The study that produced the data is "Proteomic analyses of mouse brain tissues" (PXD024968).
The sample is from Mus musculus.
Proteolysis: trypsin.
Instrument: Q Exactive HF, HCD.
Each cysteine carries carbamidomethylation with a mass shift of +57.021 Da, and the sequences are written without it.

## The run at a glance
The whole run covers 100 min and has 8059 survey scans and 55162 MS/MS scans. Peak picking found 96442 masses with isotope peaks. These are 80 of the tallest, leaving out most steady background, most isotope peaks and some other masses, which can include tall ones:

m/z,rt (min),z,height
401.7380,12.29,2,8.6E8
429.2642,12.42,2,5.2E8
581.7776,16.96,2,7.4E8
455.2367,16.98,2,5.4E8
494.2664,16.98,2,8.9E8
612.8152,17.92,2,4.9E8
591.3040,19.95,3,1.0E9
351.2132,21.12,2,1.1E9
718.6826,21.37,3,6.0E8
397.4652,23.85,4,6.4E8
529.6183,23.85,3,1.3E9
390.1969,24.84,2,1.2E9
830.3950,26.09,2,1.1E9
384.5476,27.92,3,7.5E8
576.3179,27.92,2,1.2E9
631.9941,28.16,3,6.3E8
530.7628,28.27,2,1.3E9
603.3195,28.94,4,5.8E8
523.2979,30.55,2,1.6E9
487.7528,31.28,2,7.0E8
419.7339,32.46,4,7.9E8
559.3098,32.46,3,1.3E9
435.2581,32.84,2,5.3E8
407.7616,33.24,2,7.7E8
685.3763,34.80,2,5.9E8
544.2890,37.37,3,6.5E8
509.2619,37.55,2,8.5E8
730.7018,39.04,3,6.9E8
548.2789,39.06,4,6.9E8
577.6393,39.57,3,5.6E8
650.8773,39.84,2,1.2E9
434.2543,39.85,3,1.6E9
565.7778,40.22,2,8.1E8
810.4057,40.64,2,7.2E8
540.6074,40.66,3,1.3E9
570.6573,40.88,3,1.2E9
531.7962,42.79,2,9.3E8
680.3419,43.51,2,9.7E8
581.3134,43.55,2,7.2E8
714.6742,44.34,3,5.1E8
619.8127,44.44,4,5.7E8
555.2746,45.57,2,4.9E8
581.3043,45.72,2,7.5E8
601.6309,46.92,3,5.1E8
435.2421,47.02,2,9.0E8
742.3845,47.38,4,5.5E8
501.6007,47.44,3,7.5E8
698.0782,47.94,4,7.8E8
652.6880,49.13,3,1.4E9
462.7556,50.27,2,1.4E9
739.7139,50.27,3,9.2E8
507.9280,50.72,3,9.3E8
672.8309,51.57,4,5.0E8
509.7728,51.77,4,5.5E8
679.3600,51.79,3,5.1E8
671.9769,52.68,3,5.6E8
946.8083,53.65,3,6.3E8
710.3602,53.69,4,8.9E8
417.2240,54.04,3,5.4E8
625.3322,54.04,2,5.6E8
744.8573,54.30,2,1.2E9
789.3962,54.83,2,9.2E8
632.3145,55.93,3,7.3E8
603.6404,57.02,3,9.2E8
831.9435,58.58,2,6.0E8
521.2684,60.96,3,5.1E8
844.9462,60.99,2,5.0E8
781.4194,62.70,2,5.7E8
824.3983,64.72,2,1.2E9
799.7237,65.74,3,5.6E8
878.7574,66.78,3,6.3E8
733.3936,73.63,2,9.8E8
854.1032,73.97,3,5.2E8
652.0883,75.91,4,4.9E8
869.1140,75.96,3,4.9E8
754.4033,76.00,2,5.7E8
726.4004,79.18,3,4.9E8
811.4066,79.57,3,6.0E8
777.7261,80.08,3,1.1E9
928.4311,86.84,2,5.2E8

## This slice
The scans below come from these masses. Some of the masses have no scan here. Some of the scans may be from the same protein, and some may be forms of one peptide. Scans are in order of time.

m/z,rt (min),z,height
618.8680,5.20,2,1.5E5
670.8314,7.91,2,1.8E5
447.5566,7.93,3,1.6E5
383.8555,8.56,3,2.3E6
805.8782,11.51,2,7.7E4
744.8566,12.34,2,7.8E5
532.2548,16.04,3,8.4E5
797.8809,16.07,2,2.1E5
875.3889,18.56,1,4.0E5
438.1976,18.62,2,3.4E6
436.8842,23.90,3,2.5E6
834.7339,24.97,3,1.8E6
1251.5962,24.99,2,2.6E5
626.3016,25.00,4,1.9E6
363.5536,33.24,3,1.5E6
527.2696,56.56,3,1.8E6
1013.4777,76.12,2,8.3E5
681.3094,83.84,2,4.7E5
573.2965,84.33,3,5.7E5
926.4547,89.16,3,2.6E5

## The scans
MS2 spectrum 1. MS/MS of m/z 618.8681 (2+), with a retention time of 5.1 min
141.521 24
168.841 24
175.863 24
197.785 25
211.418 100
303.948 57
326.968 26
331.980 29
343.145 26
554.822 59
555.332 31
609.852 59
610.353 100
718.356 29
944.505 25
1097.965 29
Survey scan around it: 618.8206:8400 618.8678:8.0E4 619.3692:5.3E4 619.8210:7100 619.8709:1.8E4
ID: IEGVRHRLTR, 60%
Fragment matches:
* 555.332 = b5
* 609.852 = parent-18^2
* 610.353 = parent-17^2

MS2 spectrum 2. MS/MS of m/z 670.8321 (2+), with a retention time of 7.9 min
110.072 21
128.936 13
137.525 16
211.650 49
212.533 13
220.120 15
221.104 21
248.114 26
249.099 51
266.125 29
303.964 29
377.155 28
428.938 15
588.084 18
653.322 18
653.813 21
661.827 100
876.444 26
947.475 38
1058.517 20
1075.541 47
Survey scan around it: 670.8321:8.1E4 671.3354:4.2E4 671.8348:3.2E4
ID: QHQASDEIREK, 90%
Fragment matches:
* 876.444 = y7
* 947.475 = y8
* 1075.541 = y9
* 266.125 = b2
* 1058.517 = y9-17
* 248.114 = b2-18
* 249.099 = b2-17
* 377.155 = b3-17
* 661.827 = parent-18^2
* 110.072 = H immonium

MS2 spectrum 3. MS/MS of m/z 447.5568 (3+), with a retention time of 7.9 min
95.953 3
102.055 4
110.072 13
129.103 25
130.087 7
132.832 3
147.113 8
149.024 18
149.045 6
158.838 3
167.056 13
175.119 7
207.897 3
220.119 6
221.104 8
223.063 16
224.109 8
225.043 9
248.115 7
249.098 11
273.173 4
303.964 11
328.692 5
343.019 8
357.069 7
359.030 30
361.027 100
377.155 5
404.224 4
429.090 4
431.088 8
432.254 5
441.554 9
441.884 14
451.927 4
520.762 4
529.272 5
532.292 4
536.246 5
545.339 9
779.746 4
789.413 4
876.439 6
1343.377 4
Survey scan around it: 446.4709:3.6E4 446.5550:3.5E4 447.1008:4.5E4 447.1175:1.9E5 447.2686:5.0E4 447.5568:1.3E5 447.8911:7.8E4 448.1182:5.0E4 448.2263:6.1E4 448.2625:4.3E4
ID: QHQASDEIREK, 99%
Fragment matches:
* 147.113 = y1
* 432.254 = y3
* 545.339 = y4
* 273.173 = y4^2
* 789.413 = y6
* 876.439 = y7
* 129.103 = y1-18
* 130.087 = y1-17
* 328.692 = y5-18^2
* 248.115 = b2-18
* 249.098 = b2-17
* 377.155 = b3-17
* 224.109 = b4-18^2
* 441.554 = parent-18^3
* 441.884 = parent-17^3
* 102.055 = E immonium
* 110.072 = H immonium

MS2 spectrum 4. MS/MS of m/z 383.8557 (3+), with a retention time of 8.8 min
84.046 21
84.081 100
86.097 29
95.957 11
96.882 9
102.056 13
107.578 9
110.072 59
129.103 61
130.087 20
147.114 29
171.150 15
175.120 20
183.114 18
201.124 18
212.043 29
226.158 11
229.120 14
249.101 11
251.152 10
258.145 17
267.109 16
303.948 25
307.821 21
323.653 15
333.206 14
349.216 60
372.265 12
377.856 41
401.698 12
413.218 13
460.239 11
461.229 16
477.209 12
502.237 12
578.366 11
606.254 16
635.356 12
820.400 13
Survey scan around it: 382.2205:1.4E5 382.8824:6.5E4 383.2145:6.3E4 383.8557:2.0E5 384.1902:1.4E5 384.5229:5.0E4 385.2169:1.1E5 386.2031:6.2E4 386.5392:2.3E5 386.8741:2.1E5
ID: unknown

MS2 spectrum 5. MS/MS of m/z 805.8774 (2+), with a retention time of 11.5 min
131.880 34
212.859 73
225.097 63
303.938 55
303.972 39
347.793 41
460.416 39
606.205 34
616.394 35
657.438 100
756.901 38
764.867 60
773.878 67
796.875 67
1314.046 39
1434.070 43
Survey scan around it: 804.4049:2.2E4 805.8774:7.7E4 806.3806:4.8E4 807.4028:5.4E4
ID: HSGPSSYKVGTM[Oxidation]SEK, 60%
Fragment matches:
* 225.097 = b2
* 773.878 = parent-64^2
* 796.875 = parent-18^2

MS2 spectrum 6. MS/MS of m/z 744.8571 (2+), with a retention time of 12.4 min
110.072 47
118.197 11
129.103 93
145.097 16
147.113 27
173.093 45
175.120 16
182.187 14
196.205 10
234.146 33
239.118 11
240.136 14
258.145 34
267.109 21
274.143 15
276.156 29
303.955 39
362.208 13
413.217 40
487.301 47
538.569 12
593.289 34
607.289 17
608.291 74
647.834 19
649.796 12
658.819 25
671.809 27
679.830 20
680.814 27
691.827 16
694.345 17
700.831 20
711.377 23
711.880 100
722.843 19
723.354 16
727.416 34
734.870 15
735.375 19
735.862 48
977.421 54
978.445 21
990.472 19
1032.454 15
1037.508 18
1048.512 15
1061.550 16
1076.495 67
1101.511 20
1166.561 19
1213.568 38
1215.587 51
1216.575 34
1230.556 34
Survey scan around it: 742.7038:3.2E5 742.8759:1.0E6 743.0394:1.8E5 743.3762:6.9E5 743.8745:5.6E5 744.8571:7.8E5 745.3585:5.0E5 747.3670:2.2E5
ID: TATPQQAQEVHEK with a sodium ion in place of a proton (+21.982 Da) (unlocalised), 90%
Fragment matches:
* 147.113 = y1
* 276.156 = y2
* 413.217 = y3
* 990.472 = y8
* 1215.587 = y10
* 608.291 = y10^2
* 658.819 = y11^2
* 694.345 = y12^2
* 173.093 = b2
* 274.143 = b3
* 977.421 = b9
* 1076.495 = b10
* 1213.568 = b11
* 607.289 = b11^2
* 671.809 = b12^2
* 129.103 = y1-18
* 258.145 = y2-18
* 1101.511 = y9-17
* 145.097 = a2
* 1048.512 = a10
* 735.862 = parent-18^2
* 239.118 = int HE-28
* 267.109 = int HE
* 110.072 = H immonium

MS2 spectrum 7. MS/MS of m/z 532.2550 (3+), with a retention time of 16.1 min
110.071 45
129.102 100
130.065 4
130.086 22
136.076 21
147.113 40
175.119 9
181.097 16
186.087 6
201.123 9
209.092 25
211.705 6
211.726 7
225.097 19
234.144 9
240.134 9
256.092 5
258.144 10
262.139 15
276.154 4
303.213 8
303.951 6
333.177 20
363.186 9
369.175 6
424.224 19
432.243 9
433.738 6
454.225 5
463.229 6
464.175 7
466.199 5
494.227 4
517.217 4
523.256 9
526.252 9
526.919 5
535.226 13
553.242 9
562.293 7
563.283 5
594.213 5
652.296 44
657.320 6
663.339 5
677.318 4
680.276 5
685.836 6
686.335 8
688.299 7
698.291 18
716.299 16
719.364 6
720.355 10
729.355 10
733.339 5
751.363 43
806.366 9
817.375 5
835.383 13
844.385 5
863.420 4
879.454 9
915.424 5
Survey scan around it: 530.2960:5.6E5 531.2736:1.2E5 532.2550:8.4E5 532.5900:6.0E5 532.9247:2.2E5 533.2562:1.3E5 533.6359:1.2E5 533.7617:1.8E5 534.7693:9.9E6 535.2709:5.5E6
ID: HSGPSSYKVGTMSEK, 99%
Fragment matches:
* 147.113 = y1
* 276.154 = y2
* 363.186 = y3
* 494.227 = y4
* 652.296 = y6
* 751.363 = y7
* 879.454 = y8
* 657.320 = y12^2
* 685.836 = y13^2
* 729.355 = y14^2
* 225.097 = b2
* 466.199 = b5
* 553.242 = b6
* 716.299 = b7
* 844.385 = b8
* 129.102 = y1-18
* 130.086 = y1-17
* 258.144 = y2-18
* 677.318 = y13-17^2
* 535.226 = b6-18
* 698.291 = b7-18
* 463.229 = b9-18^2
* 688.299 = a7
* 526.252 = parent-18^3
* 563.283 = int PSSYK
* 110.071 = H immonium
* 136.076 = Y immonium
* 686.335 = y13^2+i

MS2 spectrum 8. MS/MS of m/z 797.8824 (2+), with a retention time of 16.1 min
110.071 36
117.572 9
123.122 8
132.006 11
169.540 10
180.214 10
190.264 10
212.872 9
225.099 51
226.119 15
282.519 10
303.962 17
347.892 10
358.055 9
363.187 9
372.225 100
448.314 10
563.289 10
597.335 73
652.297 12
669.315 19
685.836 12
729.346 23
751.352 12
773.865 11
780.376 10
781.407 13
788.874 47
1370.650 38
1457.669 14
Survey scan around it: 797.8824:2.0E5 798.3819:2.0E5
Same neutral mass as scan 7, at another charge and at about the same time. The peaks in common include scan 7's b2, y3, y6, y7, y13^2 and y14^2.
ID: HSGPSSYKVGTMSEK, 90%
Fragment matches:
* 363.187 = y3
* 652.297 = y6
* 751.352 = y7
* 1370.650 = y13
* 685.836 = y13^2
* 1457.669 = y14
* 729.346 = y14^2
* 225.099 = b2
* 788.874 = parent-18^2
* 110.071 = H immonium

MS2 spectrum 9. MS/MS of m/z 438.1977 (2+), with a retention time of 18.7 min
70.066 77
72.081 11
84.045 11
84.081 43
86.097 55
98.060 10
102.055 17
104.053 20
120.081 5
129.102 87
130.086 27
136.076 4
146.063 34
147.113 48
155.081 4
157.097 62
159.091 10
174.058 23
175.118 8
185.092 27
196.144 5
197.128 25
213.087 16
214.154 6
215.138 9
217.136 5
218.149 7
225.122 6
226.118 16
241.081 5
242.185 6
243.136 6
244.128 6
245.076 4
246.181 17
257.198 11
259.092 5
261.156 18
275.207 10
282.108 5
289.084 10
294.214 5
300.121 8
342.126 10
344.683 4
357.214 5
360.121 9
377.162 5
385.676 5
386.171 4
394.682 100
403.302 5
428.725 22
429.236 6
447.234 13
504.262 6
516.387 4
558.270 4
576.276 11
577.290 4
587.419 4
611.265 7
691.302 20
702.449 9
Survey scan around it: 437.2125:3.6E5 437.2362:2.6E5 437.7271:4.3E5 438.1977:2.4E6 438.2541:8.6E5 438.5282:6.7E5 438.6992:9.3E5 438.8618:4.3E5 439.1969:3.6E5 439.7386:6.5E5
ID: SPDEWNK, 99%
Fragment matches:
* 147.113 = y1
* 261.156 = y2
* 447.234 = y3
* 576.276 = y4
* 691.302 = y5
* 394.682 = y6^2
* 185.092 = b2
* 300.121 = b3
* 129.102 = y1-18
* 130.086 = y1-17
* 244.128 = y2-17
* 558.270 = y4-18
* 385.676 = y6-18^2
* 386.171 = y6-17^2
* 282.108 = b3-18
* 157.097 = a2
* 213.087 = int PD
* 245.076 = int DE
* 342.126 = int PDE
* 70.066 = P immonium
* 84.045 = E-18 immonium
* 84.081 = K-17 immonium
* 102.055 = E immonium
* 159.091 = W immonium

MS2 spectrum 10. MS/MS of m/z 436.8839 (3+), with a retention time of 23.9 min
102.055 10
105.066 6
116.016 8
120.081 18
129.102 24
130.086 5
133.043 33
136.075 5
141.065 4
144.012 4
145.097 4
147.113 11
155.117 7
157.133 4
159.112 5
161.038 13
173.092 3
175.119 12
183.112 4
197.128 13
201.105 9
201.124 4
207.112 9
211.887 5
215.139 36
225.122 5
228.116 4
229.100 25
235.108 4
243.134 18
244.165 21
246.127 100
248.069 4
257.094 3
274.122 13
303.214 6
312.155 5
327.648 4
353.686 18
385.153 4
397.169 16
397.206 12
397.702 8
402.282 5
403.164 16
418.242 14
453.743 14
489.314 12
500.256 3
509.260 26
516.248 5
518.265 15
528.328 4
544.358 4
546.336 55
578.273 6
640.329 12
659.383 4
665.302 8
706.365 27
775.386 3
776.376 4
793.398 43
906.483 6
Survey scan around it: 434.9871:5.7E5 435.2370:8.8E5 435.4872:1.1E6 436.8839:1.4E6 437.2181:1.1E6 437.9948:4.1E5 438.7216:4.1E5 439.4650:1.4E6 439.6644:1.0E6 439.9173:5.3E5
ID: CIELSCGSVRK, 99%
Fragment matches:
* 147.113 = y1
* 303.214 = y2
* 402.282 = y3
* 489.314 = y4
* 546.336 = y5
* 706.365 = y6
* 353.686 = y6^2
* 793.398 = y7
* 397.206 = y7^2
* 906.483 = y8
* 453.743 = y8^2
* 518.265 = y9^2
* 274.122 = b2
* 403.164 = b3
* 516.248 = b4
* 129.102 = y1-18
* 130.086 = y1-17
* 528.328 = y5-18
* 775.386 = y7-18
* 776.376 = y7-17
* 509.260 = y9-18^2
* 385.153 = b3-18
* 133.043 = a1
* 246.127 = a2
* 183.112 = int LS-18
* 201.124 = int LS
* 215.139 = int IE-28
* 225.122 = int IE-18
* 243.134 = int IE
* 248.069 = int SC
* 102.055 = E immonium

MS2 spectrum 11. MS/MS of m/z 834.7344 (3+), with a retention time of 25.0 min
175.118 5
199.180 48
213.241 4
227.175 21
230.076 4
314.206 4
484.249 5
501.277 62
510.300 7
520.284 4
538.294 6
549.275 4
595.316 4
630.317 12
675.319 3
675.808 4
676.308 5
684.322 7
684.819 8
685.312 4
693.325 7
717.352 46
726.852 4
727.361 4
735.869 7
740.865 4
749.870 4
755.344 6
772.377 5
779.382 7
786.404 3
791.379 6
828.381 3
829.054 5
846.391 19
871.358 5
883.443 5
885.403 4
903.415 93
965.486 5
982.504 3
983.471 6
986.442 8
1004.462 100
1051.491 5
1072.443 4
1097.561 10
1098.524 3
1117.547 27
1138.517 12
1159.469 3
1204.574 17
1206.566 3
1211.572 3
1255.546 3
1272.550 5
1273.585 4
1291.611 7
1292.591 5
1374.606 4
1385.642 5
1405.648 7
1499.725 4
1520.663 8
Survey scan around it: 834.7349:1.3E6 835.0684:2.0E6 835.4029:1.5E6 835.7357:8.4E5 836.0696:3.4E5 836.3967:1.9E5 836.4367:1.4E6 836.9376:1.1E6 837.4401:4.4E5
ID: IISSHGCKVDNSSLTGESEPQTR, 99%
Fragment matches:
* 175.118 = y1
* 501.277 = y4
* 630.317 = y5
* 717.352 = y6
* 846.391 = y7
* 903.415 = y8
* 1004.462 = y9
* 1117.547 = y10
* 1204.574 = y11
* 1291.611 = y12
* 1405.648 = y13
* 1520.663 = y14
* 1051.491 = y19^2
* 1138.517 = y21^2
* 227.175 = b2
* 314.206 = b3
* 538.294 = b5
* 595.316 = b6
* 755.344 = b7
* 883.443 = b8
* 982.504 = b9
* 549.275 = b10^2
* 1211.572 = b11
* 1385.642 = b13
* 693.325 = b13^2
* 749.870 = b14^2
* 484.249 = y4-17
* 828.381 = y7-18
* 885.403 = y8-18
* 986.442 = y9-18
* 1273.585 = y12-18
* 520.284 = b5-18
* 965.486 = b9-17
* 684.322 = b13-18^2
* 684.819 = b13-17^2
* 740.865 = b14-18^2
* 791.379 = b15-18^2
* 199.180 = a2
* 510.300 = a5
* 829.054 = parent-17^3
* 230.076 = int DN

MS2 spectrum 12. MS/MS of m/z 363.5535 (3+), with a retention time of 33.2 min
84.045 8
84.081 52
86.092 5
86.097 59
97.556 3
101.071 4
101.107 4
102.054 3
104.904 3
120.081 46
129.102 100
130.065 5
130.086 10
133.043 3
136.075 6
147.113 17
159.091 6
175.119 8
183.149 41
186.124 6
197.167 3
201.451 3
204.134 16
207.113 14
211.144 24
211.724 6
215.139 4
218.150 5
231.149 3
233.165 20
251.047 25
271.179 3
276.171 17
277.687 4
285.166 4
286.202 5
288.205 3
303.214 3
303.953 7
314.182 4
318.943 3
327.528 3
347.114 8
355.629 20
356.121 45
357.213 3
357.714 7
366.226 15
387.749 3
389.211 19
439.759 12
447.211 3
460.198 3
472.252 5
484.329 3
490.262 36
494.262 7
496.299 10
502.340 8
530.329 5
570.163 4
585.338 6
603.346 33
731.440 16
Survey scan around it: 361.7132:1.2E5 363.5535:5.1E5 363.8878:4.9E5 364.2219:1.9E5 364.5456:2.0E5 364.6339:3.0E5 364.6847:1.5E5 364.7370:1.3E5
ID: PLFKLTGQGK, 99%
Fragment matches:
* 147.113 = y1
* 204.134 = y2
* 389.211 = y4
* 490.262 = y5
* 603.346 = y6
* 731.440 = y7
* 366.226 = y7^2
* 439.759 = y8^2
* 496.299 = y9^2
* 211.144 = b2
* 129.102 = y1-18
* 130.086 = y1-17
* 186.124 = y2-18
* 314.182 = y3-18
* 472.252 = y5-18
* 585.338 = y6-18
* 357.714 = y7-17^2
* 183.149 = a2
* 215.139 = int LT
* 276.171 = int FK
* 502.340 = int LFKL
* 84.045 = Q-17 immonium
* 84.081 = K-17 immonium
* 86.097 = L/I immonium
* 101.071 = Q immonium
* 101.107 = K immonium
* 120.081 = F immonium

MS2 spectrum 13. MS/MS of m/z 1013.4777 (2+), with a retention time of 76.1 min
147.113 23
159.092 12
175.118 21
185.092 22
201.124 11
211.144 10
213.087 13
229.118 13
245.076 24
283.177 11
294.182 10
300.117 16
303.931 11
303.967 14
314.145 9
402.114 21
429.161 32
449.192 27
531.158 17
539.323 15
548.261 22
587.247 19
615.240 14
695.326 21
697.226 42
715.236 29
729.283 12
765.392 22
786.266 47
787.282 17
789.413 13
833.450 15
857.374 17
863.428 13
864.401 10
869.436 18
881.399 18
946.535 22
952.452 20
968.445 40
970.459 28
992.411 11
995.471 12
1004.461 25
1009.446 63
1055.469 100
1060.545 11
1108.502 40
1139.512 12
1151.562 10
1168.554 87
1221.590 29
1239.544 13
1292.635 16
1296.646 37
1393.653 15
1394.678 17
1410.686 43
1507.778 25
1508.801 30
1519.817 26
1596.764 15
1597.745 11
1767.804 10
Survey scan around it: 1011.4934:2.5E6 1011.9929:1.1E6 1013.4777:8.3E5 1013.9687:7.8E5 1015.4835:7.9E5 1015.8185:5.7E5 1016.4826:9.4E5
ID: SPDEWNKLSSWFVCNR with an M+1 precursor, 90%
Fragment matches:
* 175.118 = y1
* 449.192 = y3
* 548.261 = y4
* 695.326 = y5
* 881.399 = y6
* 968.445 = y7
* 1055.469 = y8
* 1168.554 = y9
* 1296.646 = y10
* 1410.686 = y11
* 1596.764 = y12
* 185.092 = b2
* 300.117 = b3
* 429.161 = b4
* 615.240 = b5
* 729.283 = b6
* 857.374 = b7
* 970.459 = b8
* 1393.653 = y11-17
* 952.452 = b8-18
* 587.247 = a5
* 1004.461 = parent-17^2
* 201.124 = int LS
* 213.087 = int PD
* 245.076 = int DE
* 159.092 = W immonium

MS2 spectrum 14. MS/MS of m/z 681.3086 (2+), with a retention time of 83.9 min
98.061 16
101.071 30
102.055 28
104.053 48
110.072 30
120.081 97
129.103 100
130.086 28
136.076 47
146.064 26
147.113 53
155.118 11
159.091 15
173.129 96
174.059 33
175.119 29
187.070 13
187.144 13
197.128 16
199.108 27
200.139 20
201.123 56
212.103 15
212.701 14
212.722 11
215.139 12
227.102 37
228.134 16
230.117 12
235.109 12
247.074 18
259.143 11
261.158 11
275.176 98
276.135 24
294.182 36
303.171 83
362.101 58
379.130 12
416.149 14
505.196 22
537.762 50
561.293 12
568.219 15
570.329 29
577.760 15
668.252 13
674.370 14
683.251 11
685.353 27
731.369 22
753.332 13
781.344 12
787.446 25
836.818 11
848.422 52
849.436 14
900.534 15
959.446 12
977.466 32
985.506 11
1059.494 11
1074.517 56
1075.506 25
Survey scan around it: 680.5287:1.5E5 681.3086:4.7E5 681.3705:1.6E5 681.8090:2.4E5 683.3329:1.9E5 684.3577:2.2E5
ID: [Acetyl]-MNPEYDYLFK, 99%
Fragment matches:
* 147.113 = y1
* 294.182 = y2
* 570.329 = y4
* 685.353 = y5
* 848.422 = y6
* 977.466 = y7
* 1074.517 = y8
* 537.762 = y8^2
* 174.059 = b1
* 129.103 = y1-18
* 130.086 = y1-17
* 959.446 = y7-18
* 146.064 = a1
* 505.196 = int PEYD
* 781.344 = int PEYDYL
* 102.055 = E immonium
* 104.053 = M immonium
* 120.081 = F immonium
* 136.076 = Y immonium

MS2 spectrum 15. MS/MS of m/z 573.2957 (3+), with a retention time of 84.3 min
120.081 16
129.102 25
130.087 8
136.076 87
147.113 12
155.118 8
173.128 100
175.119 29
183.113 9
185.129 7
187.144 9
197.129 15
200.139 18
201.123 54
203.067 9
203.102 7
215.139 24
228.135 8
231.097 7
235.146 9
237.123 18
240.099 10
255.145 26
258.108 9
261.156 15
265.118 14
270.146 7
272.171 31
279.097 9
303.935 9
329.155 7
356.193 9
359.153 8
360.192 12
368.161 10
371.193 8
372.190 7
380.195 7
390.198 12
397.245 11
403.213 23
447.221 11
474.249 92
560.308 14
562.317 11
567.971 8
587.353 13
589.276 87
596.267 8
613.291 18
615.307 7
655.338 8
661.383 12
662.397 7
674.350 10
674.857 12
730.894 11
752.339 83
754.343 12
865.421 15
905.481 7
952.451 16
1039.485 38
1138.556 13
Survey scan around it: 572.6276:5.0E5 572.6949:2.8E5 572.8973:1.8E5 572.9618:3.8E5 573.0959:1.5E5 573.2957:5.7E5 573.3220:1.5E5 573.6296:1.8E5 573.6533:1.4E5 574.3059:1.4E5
ID: no confident match

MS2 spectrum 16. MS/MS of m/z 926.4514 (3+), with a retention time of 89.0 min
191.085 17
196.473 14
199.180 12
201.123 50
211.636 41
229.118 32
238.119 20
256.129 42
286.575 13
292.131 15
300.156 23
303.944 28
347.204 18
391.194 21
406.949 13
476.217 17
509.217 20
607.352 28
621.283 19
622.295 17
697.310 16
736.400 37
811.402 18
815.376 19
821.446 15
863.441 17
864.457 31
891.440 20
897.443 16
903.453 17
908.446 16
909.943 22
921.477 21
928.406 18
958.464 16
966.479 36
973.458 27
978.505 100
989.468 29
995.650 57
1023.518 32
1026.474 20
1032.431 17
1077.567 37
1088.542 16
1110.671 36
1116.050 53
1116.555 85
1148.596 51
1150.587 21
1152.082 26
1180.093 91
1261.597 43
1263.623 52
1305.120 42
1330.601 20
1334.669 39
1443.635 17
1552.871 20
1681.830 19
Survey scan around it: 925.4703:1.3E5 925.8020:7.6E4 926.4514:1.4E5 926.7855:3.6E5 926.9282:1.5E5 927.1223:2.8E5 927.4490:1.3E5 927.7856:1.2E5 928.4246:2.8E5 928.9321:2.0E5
ID: APSYGAGELLDFSLADAVNQEFLATR with a sodium ion in place of a proton (+21.982 Da) (unlocalised), 90%
Fragment matches:
* 347.204 = y3
* 607.352 = y5
* 736.400 = y6
* 864.457 = y7
* 978.505 = y8
* 1077.567 = y9
* 1148.596 = y10
* 1263.623 = y11
* 1334.669 = y12
* 1681.830 = y15
* 909.943 = y16^2
* 966.479 = y17^2
* 1116.050 = y20^2
* 1180.093 = y22^2
* 1261.597 = y23^2
* 1305.120 = y24^2
* 256.129 = b3
* 476.217 = b5
* 1330.601 = b13
* 238.119 = b3-18
* 201.123 = int SL
* 292.131 = int YGA
* 300.156 = int GEL
* 1116.555 = y20^2+i

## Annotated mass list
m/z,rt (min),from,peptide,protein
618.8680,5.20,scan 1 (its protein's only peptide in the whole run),IEGVRHRLTR (uncertain),"Card10, if the peptide is right (rests on one peptide)"
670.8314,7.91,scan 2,QHQASDEIREK,Sptb
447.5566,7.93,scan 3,QHQASDEIREK,Sptb
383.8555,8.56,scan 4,no label,-
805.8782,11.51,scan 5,HSGPSSYKVGTM[Oxidation]SEK (uncertain),"Fhl1, if the peptide is right"
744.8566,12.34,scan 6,"TATPQQAQEVHEK plus a sodium ion in place of a proton (+21.982 Da), site not determined",Tpi1
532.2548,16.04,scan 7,HSGPSSYKVGTMSEK,Fhl1
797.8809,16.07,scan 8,HSGPSSYKVGTMSEK,Fhl1
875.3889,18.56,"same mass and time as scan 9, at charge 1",SPDEWNK,Ampd1
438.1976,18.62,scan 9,SPDEWNK,Ampd1
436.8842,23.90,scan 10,CIELSCGSVRK,Atp1a2
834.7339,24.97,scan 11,IISSHGCKVDNSSLTGESEPQTR,Atp1a2
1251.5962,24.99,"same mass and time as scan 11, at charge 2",IISSHGCKVDNSSLTGESEPQTR,Atp1a2
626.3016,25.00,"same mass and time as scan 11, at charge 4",IISSHGCKVDNSSLTGESEPQTR,Atp1a2
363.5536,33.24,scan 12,PLFKLTGQGK,Ampd1
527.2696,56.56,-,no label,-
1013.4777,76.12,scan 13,SPDEWNKLSSWFVCNR with an M+1 precursor,Ampd1
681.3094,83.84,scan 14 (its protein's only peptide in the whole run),[Acetyl]-MNPEYDYLFK,Rab1a (or a close relative) (rests on one peptide)
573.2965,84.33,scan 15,no label,-
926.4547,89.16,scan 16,APSYGAGELLDFSLADAVNQEFLATR with a sodium ion in place of a proton (+21.982 Da) (unlocalised),Des

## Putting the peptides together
- Scans 9, 12 and 13: 3 peptides of AMP deaminase 1 (Ampd1, Q3V1D3). These scans cover residues 2-11 and 430-445 of its 745 residues.
- Scans 10 and 11: 2 peptides of Sodium/potassium-transporting ATPase subunit alpha-2 (Atp1a2, Q6PIE5). These scans cover residues 203-225 and 457-467 of its 1020 residues.